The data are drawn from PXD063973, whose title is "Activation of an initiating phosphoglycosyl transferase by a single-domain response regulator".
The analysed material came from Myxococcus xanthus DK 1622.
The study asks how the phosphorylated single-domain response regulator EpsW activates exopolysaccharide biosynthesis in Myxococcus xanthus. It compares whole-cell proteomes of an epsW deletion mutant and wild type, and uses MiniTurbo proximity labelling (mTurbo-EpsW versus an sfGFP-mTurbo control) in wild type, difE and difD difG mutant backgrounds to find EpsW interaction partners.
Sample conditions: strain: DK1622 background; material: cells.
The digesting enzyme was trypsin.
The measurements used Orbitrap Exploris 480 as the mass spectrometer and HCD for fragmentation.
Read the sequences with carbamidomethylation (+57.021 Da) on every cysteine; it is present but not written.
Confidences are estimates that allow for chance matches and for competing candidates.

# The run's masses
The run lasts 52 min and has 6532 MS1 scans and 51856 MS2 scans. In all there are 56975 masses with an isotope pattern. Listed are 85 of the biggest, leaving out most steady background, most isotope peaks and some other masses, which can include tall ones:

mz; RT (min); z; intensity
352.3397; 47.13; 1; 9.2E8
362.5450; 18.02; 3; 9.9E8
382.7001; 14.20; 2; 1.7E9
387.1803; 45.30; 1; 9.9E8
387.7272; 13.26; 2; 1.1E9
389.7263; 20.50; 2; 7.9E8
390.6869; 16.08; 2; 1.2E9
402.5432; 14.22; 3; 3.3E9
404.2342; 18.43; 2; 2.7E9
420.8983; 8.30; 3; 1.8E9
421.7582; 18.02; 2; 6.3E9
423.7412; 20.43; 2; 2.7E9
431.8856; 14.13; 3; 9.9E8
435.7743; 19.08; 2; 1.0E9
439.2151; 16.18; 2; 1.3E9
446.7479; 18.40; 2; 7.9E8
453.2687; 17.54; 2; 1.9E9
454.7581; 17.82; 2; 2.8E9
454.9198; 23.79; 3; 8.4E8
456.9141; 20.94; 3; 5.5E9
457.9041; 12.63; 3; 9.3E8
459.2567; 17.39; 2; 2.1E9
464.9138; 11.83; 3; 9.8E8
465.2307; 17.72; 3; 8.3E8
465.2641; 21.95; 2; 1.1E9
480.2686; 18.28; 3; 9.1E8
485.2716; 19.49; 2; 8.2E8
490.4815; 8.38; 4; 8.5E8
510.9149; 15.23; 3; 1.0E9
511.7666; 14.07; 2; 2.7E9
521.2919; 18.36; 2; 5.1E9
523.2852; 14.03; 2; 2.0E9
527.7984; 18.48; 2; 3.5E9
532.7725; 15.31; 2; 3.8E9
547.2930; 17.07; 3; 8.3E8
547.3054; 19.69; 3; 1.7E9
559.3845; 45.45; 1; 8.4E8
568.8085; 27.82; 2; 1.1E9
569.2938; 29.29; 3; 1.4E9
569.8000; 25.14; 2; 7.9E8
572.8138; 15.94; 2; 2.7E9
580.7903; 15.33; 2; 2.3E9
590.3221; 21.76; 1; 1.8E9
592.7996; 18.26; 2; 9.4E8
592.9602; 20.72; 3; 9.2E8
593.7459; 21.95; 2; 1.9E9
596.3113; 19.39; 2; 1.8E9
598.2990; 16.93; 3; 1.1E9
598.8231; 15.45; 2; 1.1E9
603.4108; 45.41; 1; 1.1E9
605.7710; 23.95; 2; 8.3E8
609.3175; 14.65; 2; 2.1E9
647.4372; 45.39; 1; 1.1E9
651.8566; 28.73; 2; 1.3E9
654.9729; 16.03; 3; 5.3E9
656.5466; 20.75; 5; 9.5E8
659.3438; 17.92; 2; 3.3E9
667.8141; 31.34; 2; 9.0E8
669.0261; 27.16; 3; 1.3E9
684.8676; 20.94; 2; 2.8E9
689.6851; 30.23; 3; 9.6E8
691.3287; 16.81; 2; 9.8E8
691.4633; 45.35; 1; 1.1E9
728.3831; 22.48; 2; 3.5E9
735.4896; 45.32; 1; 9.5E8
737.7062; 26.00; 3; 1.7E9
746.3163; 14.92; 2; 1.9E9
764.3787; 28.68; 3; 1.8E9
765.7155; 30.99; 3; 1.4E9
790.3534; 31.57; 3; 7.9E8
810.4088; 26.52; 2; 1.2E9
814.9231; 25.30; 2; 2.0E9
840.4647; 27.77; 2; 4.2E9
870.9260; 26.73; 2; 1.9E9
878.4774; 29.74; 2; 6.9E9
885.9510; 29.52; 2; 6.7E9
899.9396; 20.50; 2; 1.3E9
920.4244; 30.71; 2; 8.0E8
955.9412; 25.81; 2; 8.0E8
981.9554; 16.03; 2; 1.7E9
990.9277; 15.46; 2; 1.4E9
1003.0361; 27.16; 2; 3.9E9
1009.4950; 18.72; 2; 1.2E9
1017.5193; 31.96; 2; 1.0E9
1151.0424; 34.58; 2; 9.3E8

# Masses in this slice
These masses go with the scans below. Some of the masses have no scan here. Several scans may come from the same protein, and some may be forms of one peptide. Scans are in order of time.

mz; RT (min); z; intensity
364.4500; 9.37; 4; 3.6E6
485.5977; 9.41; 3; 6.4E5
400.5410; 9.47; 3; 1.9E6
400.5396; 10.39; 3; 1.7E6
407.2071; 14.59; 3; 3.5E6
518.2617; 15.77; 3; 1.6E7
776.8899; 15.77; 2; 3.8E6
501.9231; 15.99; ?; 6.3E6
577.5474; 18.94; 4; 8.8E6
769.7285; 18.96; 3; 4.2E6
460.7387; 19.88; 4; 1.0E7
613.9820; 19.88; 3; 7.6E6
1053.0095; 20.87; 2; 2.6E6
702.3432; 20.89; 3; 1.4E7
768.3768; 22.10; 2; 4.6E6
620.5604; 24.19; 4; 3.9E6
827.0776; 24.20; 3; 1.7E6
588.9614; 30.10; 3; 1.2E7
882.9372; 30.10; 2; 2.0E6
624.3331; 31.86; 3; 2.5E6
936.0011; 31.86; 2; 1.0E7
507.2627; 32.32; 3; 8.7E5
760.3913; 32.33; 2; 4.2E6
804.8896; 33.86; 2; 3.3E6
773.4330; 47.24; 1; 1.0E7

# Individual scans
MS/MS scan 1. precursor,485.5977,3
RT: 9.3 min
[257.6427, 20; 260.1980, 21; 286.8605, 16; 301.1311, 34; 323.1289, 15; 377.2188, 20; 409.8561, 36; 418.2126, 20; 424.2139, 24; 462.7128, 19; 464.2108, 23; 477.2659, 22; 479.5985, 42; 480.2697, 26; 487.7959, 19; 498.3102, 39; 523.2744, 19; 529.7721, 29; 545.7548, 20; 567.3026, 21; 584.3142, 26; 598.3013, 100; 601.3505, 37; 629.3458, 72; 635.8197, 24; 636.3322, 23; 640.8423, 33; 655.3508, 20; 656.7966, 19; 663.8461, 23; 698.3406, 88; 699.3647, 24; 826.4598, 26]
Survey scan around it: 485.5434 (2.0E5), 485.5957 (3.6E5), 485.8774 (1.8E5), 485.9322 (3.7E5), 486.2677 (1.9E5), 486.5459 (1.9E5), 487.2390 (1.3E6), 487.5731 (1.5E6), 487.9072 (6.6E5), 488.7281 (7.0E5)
Labelled peaks:
260.1980	y2
498.3102	b4
629.3458	b5
529.7721	b9 2+
598.3013	b10 2+
601.3505	a5
479.5985	p-H2O 3+
Interpretation: VRELMKGEDHLK
Assignment confidence: highly likely, 90%

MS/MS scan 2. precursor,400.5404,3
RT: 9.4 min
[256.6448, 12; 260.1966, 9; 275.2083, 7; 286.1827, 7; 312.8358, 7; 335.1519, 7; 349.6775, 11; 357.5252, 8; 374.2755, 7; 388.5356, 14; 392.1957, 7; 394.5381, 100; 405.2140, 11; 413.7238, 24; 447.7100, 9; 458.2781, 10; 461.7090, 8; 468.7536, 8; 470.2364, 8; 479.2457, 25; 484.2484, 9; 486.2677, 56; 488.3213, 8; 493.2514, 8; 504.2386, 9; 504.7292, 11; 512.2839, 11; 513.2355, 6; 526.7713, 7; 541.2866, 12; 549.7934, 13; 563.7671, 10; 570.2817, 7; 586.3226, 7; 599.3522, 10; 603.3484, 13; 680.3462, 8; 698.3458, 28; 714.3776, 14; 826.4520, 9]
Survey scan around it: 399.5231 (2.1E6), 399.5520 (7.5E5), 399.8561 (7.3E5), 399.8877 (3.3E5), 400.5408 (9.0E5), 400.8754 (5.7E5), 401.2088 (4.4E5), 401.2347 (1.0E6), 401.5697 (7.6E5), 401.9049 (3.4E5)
Labelled peaks:
260.1966	y2
512.2839	y4
256.6448	y4 2+
698.3458	y6
349.6775	y6 2+
826.4520	y7
413.7238	y7 2+
479.2457	y8 2+
357.5252	y9 3+
405.2140	y7-NH3 2+
470.2364	y8-H2O 2+
541.2866	b5-H2O
461.7090	b8-H2O 2+
394.5381	p-H2O 3+
Interpretation: ELMKGEDHLK
Assignment confidence: almost certain, 99%
Likely also present: LRSEIDNVKK, 3+, precursor 401.23. Ions: y2 275.2083, y3 374.2755, b4 486.2677, y4 488.3213, b5 599.3522, y5 603.3484, b6 714.3776

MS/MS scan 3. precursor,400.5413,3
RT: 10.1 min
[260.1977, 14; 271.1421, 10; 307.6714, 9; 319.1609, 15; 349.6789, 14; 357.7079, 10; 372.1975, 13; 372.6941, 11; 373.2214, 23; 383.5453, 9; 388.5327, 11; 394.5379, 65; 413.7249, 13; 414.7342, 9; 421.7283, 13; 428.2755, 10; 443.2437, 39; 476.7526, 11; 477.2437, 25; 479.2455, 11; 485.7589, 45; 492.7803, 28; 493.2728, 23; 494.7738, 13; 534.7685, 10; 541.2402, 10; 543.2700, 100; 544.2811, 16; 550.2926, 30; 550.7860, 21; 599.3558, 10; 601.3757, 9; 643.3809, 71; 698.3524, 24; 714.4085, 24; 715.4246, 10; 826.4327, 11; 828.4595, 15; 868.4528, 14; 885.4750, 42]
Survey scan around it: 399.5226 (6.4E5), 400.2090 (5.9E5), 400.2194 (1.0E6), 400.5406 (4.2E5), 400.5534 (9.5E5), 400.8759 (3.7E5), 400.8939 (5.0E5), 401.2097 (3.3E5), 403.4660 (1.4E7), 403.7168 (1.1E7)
Same precursor as scan 2. Shared peaks include scan 2's y2, y6, y6 2+, y7, y7 2+ and y8 2+.
Labelled peaks:
260.1977	y2
698.3524	y6
349.6789	y6 2+
826.4327	y7
413.7249	y7 2+
479.2455	y8 2+
271.1421	b5-H2O 2+
394.5379	p-H2O 3+
Interpretation: ELMKGEDHLK
Assignment confidence: highly likely, 90%
Likely also present: VDVGNAPVKGDK, 3+, precursor 400.22. Ions: y3 319.1609, y6 643.3809, y8 828.4595, y9 885.4750

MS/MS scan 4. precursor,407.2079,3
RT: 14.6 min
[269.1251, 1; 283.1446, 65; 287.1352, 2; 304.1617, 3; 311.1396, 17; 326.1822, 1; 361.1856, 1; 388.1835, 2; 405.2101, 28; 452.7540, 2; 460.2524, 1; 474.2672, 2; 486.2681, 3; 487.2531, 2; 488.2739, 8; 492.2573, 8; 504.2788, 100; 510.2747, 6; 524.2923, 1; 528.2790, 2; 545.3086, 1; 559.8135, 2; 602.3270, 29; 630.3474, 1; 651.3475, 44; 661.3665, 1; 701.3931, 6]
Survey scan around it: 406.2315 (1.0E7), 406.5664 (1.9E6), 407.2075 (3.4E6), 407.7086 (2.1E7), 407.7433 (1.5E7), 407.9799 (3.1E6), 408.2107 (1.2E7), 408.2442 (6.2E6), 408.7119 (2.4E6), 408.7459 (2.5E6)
Labelled peaks:
304.1617	y2
661.3665	y5
452.7540	y7 2+
488.2739	y8 2+
287.1352	y2-NH3
Interpretation: DEASRPFIER
Assignment confidence: highly likely, 85%
Other candidates: something unlisted (less likely, 15%)

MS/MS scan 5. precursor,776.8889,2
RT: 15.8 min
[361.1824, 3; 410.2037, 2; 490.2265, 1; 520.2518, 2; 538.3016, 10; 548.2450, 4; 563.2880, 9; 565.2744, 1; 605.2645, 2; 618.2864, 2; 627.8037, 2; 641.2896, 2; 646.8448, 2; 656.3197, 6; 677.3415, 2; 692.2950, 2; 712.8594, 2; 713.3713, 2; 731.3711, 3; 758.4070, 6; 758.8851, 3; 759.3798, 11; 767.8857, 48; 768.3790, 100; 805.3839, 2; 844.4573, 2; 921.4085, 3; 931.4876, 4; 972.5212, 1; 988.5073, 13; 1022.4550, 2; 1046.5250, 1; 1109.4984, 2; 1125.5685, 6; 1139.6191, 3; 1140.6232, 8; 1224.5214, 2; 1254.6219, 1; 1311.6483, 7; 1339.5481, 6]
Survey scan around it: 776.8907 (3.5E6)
Labelled peaks:
361.1824	y3
490.2265	y4
618.2864	y5
731.3711	y6
844.4573	y7
931.4876	y8
988.5073	y9
1125.5685	y10
563.2880	y10 2+
1254.6219	y11
627.8037	y11 2+
656.3197	y12 2+
712.8594	y13 2+
565.2744	b5
410.2037	b4-H2O
548.2450	b5-NH3
605.2645	b6-NH3
692.2950	b7-NH3
805.3839	b8-NH3
1046.5250	b10-NH3
767.8857	p-H2O 2+
768.3790	p-NH3 2+
Interpretation: QLGEHGSLLQEGER
Assignment confidence: almost certain, 99%

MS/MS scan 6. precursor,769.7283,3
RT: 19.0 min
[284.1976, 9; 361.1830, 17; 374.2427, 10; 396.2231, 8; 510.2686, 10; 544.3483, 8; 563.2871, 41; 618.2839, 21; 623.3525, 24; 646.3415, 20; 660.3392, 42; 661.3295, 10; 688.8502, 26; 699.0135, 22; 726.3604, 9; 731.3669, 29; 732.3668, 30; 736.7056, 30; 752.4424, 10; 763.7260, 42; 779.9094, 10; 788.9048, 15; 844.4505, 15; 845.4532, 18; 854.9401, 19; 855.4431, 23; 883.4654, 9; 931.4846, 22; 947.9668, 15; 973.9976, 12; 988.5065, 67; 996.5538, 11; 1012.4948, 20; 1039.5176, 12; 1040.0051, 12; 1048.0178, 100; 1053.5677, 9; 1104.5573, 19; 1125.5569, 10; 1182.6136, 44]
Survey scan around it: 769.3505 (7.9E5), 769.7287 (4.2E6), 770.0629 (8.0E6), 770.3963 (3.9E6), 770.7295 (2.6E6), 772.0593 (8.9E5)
Compared with scan 5, the neutral mass is about 754.40 Da heavier. The peaks in common include that scan's y3, y5, y6, y7, y8, y9, y10 and y10 2+.
Labelled peaks:
361.1830	y3
618.2839	y5
731.3669	y6
844.4505	y7
931.4846	y8
988.5065	y9
1125.5569	y10
563.2871	y10 2+
854.9401	y15 2+
947.9668	y17 2+
1012.4948	y18 2+
1048.0178	y19 2+
699.0135	y19 3+
1104.5573	y20 2+
736.7056	y20 3+
284.1976	b3
883.4654	b8
996.5538	b9
1053.5677	b10
1182.6136	b11
660.3392	b12 2+
688.8502	b13 2+
732.3668	b14 2+
788.9048	b15 2+
845.4532	b16 2+
973.9976	b18 2+
779.9094	b15-H2O 2+
763.7260	p-H2O 3+
855.4431	y15 2+ isotope
Interpretation: VLAEADRQLGEHGSLLQEGER
Assignment confidence: almost certain, 99%

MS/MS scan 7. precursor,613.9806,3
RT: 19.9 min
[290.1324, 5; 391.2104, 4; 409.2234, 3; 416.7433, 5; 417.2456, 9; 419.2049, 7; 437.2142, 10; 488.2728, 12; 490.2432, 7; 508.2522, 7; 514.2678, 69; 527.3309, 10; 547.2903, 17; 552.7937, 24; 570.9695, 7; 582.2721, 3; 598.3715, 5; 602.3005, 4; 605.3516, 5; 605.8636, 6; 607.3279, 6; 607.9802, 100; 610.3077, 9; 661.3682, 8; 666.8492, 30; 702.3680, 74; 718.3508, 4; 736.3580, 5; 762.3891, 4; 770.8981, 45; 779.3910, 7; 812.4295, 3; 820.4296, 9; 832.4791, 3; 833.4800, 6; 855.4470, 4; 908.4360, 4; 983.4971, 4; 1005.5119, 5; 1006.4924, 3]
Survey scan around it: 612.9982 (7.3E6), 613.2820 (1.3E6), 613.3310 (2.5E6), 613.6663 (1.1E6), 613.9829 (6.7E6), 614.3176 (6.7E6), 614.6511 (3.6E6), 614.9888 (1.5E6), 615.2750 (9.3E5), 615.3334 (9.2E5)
Labelled peaks:
417.2456	y3
661.3682	y5
488.2728	y8 2+
552.7937	y9 2+
610.3077	y10 2+
666.8492	y11 2+
702.3680	y12 2+
770.8981	y13 2+
514.2678	y13 3+
820.4296	y14 2+
570.9695	y15 3+
437.2142	b4
508.2522	b5
736.3580	b7
547.2903	y4-NH3
762.3891	y13-NH3 2+
419.2049	b4-H2O
490.2432	b5-H2O
718.3508	b7-H2O
607.9802	p-H2O 3+
Interpretation: EAVHALDEASRPFIER
Assignment confidence: almost certain, 99%

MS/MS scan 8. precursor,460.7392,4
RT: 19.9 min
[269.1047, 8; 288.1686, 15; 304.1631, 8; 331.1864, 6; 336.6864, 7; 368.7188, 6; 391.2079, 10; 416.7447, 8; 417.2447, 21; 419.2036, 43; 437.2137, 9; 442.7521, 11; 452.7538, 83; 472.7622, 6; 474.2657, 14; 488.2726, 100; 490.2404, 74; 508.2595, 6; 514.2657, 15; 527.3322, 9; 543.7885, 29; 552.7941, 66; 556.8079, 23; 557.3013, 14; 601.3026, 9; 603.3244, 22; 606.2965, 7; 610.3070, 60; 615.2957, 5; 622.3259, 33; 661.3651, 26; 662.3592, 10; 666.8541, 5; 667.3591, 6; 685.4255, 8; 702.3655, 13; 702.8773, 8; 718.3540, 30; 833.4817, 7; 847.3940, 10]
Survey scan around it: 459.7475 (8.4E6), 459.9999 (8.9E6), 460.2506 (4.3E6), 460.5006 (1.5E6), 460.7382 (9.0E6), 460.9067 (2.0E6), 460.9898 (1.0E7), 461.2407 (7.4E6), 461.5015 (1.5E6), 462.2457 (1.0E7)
The same neutral mass as scan 7, in a different charge state and at about the same time. Shared peaks include that scan's y3, y5, y8 2+, y9 2+, y10 2+, y11 2+, y12 2+ and y13 3+.
Labelled peaks:
304.1631	y2
417.2447	y3
661.3651	y5
331.1864	y5 2+
452.7538	y7 2+
488.2726	y8 2+
552.7941	y9 2+
610.3070	y10 2+
666.8541	y11 2+
702.3655	y12 2+
514.2657	y13 3+
437.2137	b4
508.2595	b5
543.7885	y9-H2O 2+
601.3026	y10-H2O 2+
419.2036	b4-H2O
490.2404	b5-H2O
603.3244	b6-H2O
718.3540	b7-H2O
847.3940	b8-H2O
667.3591	y11 2+ isotope
Interpretation: EAVHALDEASRPFIER
Assignment confidence: almost certain, 99%

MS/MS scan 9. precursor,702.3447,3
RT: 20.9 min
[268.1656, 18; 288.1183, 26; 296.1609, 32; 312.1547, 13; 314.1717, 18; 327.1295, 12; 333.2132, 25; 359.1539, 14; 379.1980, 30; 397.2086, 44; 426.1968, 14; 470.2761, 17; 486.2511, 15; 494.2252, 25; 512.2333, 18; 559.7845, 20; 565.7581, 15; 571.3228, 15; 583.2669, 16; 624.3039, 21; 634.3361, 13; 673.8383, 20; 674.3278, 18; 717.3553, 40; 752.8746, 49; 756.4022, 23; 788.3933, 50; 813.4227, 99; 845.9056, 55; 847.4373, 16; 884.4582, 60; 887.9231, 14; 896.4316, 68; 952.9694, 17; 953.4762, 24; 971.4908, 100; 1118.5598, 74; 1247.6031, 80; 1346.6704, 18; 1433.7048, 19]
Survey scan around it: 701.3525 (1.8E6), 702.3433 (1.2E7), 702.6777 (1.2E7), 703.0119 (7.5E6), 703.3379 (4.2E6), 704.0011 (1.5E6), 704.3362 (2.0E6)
Labelled peaks:
333.2132	y3
470.2761	y4
571.3228	y5
756.4022	y7
813.4227	y8
884.4582	y9
971.4908	y10
486.2511	y10 2+
1118.5598	y11
559.7845	y11 2+
1247.6031	y12
624.3039	y12 2+
1346.6704	y13
673.8383	y13 2+
1433.7048	y14
717.3553	y14 2+
752.8746	y15 2+
788.3933	y16 2+
845.9056	y17 2+
896.4316	y18 2+
952.9694	y19 2+
314.1717	b3
953.4762	y10-H2O
887.9231	y18-NH3 2+
296.1609	b3-H2O
397.2086	b4-H2O
512.2333	b5-H2O
288.1183	internal TDA
359.1539	internal TDAA
Interpretation: EALTDAASVEFSAGGQTHSVK
Assignment confidence: almost certain, 99%

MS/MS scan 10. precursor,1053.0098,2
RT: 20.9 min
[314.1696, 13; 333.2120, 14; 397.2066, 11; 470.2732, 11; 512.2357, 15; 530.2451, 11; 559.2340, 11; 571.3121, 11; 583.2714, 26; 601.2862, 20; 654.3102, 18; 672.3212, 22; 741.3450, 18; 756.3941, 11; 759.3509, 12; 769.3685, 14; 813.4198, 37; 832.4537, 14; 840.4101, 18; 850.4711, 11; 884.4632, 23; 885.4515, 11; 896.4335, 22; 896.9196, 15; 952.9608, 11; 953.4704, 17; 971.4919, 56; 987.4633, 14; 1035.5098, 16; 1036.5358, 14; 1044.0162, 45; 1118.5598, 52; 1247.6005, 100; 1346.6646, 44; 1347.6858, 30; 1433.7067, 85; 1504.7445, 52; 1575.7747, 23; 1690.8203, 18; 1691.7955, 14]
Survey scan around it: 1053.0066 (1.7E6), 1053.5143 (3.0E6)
Same neutral mass as scan 9, in a different charge state and at about the same time. Recurring here: that scan's y9, y10, y11, y12, y13, y14, y18 2+ and y19 2+.
Labelled peaks:
333.2120	y3
470.2732	y4
571.3121	y5
756.3941	y7
813.4198	y8
884.4632	y9
971.4919	y10
1118.5598	y11
1247.6005	y12
1346.6646	y13
1433.7067	y14
1504.7445	y15
1575.7747	y16
1690.8203	y17
896.4335	y18 2+
952.9608	y19 2+
314.1696	b3
530.2451	b5
601.2862	b6
672.3212	b7
759.3509	b8
987.4633	b10
953.4704	y10-H2O
397.2066	b4-H2O
512.2357	b5-H2O
583.2714	b6-H2O
654.3102	b7-H2O
741.3450	b8-H2O
840.4101	b9-H2O
1044.0162	p-H2O 2+
Interpretation: EALTDAASVEFSAGGQTHSVK
Assignment confidence: almost certain, 99%

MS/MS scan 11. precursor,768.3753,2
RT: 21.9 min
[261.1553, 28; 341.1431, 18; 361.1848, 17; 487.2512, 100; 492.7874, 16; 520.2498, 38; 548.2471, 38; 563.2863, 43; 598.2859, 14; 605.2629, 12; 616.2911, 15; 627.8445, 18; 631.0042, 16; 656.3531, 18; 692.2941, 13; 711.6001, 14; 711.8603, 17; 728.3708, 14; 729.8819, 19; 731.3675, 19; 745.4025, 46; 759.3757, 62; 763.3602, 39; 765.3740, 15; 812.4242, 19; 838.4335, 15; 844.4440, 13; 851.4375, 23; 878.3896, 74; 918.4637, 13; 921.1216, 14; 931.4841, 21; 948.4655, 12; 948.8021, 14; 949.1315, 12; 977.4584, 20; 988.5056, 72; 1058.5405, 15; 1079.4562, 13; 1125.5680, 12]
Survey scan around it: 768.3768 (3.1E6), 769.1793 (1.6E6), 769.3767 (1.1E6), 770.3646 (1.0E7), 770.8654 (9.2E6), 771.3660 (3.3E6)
Relative to scan 5, this peptide measures about 17.03 Da lighter. Recurring here: that scan's y3, y6, y7, y8, y9, y10 and y10 2+. Moved by the same mass: that scan's b5 to 548.2471.
Labelled peaks:
361.1848	y3
731.3675	y6
844.4440	y7
931.4841	y8
988.5056	y9
1125.5680	y10
563.2863	y10 2+
548.2471	b5
605.2629	b6
692.2941	b7
918.4637	b9
520.2498	a5
759.3757	p-H2O 2+
Interpretation: (pyro)-QLGEHGSLLQEGER
Assignment confidence: almost certain, 99%

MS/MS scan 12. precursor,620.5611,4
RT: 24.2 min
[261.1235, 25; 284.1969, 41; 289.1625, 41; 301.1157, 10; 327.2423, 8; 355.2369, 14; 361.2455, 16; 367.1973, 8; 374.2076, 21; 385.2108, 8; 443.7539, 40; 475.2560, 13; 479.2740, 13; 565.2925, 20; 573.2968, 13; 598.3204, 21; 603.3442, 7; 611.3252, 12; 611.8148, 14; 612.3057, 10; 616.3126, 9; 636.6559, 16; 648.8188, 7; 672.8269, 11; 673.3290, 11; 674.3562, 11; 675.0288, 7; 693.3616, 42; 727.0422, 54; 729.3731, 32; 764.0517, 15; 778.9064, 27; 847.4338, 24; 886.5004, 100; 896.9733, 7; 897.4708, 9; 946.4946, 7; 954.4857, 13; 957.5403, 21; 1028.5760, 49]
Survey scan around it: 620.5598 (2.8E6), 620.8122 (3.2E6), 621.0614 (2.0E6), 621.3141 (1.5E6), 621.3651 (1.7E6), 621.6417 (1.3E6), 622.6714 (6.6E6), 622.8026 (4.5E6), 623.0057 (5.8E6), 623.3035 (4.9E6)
Labelled peaks:
289.1625	y2
672.8269	y11 2+
729.3731	y12 2+
778.9064	y13 2+
847.4338	y14 2+
565.2925	y14 3+
896.9733	y15 2+
598.3204	y15 3+
954.4857	y16 2+
636.6559	y16 3+
674.3562	y17 3+
693.3616	y18 3+
727.0422	y19 3+
301.1157	b3
616.3126	p-NH3 4+
385.2108	internal GLDV
673.3290	y11 2+ isotope
897.4708	y15 2+ isotope
Interpretation: DGQTGLDVHVLQGERELVEDNR
Assignment confidence: highly likely, 90%

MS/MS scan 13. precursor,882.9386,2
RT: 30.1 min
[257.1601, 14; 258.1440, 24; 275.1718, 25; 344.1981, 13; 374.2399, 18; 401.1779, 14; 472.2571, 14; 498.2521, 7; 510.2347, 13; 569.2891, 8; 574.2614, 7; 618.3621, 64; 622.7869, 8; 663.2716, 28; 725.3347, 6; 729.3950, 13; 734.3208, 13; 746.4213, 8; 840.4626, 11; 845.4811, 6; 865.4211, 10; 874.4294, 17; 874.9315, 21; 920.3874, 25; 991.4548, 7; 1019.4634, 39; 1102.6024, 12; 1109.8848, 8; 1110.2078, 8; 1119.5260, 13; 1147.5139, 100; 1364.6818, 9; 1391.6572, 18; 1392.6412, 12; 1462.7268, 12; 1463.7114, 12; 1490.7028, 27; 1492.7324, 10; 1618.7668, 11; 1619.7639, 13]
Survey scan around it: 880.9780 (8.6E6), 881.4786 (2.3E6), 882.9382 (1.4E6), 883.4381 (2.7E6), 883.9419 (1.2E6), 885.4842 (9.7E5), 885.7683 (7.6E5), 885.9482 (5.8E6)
Labelled peaks:
275.1718	y2
374.2399	y3
618.3621	y5
746.4213	y6
845.4811	y7
1102.6024	y9
1364.6818	y11
401.1779	b3
663.2716	b5
734.3208	b6
920.3874	b7
1019.4634	b8
510.2347	b8 2+
1147.5139	b9
574.2614	b9 2+
622.7869	b10 2+
1391.6572	b11
1490.7028	b12
1618.7668	b13
257.1601	y2-H2O
258.1440	y2-NH3
729.3950	y6-NH3
1119.5260	a9
874.4294	p-NH3 2+
344.1981	internal PFV
472.2571	internal VQPF
874.9315	p-NH3 2+ isotope
1619.7639	b13 isotope
Interpretation: REDFDAWVQPFVQK
Assignment confidence: almost certain, 99%

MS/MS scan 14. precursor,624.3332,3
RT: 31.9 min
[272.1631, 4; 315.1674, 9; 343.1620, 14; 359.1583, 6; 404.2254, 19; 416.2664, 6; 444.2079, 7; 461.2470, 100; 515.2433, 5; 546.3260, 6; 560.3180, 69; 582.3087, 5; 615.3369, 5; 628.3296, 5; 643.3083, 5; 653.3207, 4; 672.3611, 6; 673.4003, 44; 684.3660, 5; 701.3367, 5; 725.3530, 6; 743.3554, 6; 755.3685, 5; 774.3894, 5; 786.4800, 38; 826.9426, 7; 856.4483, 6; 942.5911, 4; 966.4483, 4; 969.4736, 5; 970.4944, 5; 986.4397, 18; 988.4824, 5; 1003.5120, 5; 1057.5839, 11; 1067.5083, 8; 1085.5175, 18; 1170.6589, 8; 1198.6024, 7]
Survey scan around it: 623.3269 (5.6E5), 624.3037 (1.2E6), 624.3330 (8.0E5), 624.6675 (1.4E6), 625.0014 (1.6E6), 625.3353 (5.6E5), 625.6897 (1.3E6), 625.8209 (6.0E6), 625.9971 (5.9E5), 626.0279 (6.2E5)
Labelled peaks:
404.2254	y4
461.2470	y5
560.3180	y6
673.4003	y7
786.4800	y8
942.5911	y10
1057.5839	y11
343.1620	b4
444.2079	b5
515.2433	b6
986.4397	b11
1085.5175	b12
1198.6024	b13
1067.5083	b12-H2O
315.1674	a4
272.1631	internal VTA
359.1583	internal TAGE
Interpretation: DAGVTAGELDGVILVGGATR
Assignment confidence: almost certain, 99%

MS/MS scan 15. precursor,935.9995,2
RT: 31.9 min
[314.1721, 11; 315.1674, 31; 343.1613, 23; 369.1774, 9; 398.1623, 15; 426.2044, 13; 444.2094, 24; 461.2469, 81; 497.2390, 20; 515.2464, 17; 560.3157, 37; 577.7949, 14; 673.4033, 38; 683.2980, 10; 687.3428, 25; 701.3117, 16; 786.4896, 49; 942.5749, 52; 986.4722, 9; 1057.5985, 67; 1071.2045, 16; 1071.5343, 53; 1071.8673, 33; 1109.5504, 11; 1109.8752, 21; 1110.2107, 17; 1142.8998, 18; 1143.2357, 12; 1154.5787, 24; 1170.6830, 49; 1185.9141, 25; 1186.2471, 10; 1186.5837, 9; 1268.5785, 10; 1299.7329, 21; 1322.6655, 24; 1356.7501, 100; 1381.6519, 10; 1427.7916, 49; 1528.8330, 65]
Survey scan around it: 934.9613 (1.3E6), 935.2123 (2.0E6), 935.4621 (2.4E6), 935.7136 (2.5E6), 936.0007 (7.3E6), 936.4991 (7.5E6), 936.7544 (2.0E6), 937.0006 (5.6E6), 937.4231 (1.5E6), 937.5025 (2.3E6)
The same neutral mass as scan 14, at another charge and at about the same time. Shared peaks include scan 14's b5, b6, y5, y6, y7, y8, y10 and y11.
Labelled peaks:
461.2469	y5
560.3157	y6
673.4033	y7
786.4896	y8
942.5749	y10
1057.5985	y11
1170.6830	y12
1299.7329	y13
1356.7501	y14
1427.7916	y15
1528.8330	y16
343.1613	b4
444.2094	b5
515.2464	b6
701.3117	b8
497.2390	b6-H2O
683.2980	b8-H2O
315.1674	a4
Interpretation: DAGVTAGELDGVILVGGATR
Assignment confidence: almost certain, 99%

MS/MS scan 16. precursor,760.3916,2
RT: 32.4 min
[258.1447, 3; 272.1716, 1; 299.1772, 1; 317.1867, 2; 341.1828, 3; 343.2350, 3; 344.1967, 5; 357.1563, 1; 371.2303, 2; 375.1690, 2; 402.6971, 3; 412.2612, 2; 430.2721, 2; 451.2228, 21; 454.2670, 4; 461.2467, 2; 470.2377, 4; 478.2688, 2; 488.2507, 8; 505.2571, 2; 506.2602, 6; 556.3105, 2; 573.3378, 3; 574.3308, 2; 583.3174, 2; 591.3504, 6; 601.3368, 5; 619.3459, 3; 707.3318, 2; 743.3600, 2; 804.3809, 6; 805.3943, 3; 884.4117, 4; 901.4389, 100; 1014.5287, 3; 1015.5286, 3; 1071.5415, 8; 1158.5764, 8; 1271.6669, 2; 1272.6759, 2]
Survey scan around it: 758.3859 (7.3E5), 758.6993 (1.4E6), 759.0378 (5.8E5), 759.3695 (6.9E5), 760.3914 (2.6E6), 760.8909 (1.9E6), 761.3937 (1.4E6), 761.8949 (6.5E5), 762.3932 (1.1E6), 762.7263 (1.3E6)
Labelled peaks:
505.2571	y5
707.3318	y7
804.3809	y8
402.6971	y8 2+
901.4389	y9
451.2228	y9 2+
1014.5287	y10
1071.5415	y11
1158.5764	y12
1271.6669	y13
506.2602	b5
619.3459	b6
1015.5286	b10
884.4117	y9-NH3
344.1967	b3-H2O
488.2507	b5-H2O
601.3368	b6-H2O
478.2688	a5
591.3504	a6
258.1447	internal LSG
371.2303	internal LSGI
1272.6759	y13 isotope
Interpretation: FTLSGIPPMAAGMAR
Assignment confidence: almost certain, 99%

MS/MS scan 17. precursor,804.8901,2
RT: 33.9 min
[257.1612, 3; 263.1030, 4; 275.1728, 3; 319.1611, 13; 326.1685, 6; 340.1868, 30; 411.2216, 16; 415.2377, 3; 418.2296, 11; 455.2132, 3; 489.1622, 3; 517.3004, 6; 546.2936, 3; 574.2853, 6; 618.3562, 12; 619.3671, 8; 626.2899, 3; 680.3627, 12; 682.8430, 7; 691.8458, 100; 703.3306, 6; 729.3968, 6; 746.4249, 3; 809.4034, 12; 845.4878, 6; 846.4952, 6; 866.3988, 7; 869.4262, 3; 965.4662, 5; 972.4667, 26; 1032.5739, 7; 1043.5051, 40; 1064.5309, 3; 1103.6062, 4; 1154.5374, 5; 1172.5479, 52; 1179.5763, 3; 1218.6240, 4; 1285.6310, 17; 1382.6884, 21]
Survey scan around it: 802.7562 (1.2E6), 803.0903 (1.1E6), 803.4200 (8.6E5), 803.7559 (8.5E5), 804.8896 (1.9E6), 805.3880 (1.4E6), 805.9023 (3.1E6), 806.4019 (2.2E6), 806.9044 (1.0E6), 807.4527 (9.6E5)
Relative to scan 13, the neutral mass is about 156.10 Da lighter. Shared peaks include scan 13's y2, y5, y6 and y7.
Labelled peaks:
275.1728	y2
618.3562	y5
746.4249	y6
845.4878	y7
682.8430	y11 2+
257.1612	y2-H2O
729.3968	y6-NH3
489.1622	b4-H2O
846.4952	y7 isotope
Interpretation: EDFDAWVQPFVQK
Assignment confidence: highly likely, 90%

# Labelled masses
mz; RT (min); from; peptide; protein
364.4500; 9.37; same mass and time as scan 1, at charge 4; VRELMKGEDHLK; hscA
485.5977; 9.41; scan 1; VRELMKGEDHLK; hscA
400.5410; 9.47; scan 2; ELMKGEDHLK; hscA
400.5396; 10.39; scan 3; ELMKGEDHLK; hscA
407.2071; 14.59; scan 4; DEASRPFIER; hscA
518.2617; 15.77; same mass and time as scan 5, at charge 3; QLGEHGSLLQEGER; hscA
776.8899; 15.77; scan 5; QLGEHGSLLQEGER; hscA
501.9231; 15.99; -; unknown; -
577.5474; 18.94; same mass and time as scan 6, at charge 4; VLAEADRQLGEHGSLLQEGER; hscA
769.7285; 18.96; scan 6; VLAEADRQLGEHGSLLQEGER; hscA
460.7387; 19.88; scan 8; EAVHALDEASRPFIER; hscA
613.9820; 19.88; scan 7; EAVHALDEASRPFIER; hscA
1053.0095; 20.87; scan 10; EALTDAASVEFSAGGQTHSVK; hscA
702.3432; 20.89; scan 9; EALTDAASVEFSAGGQTHSVK; hscA
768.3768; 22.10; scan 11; (pyro)-QLGEHGSLLQEGER; hscA
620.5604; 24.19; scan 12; DGQTGLDVHVLQGERELVEDNR; hscA
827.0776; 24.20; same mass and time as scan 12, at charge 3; DGQTGLDVHVLQGERELVEDNR; hscA
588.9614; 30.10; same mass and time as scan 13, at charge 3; REDFDAWVQPFVQK; hscA
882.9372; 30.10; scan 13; REDFDAWVQPFVQK; hscA
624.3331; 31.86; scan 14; DAGVTAGELDGVILVGGATR; hscA
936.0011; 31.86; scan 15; DAGVTAGELDGVILVGGATR; hscA
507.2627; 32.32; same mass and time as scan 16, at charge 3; FTLSGIPPMAAGMAR; hscA
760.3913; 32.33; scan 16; FTLSGIPPMAAGMAR; hscA
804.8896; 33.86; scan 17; EDFDAWVQPFVQK; hscA
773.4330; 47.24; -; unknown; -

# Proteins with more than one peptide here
- Scans 1, 2, 3, 4, 5, 6, 7, 8, 9, 10, 11, 12, 13, 14, 15, 16 and 17: 12 peptides of Chaperone protein HscA homolog (hscA, Q1D2G2). These scans cover residues 275-309, 320-339, 427-448, 453-467, 538-558, 568-579 and 582-597 of its 615 residues.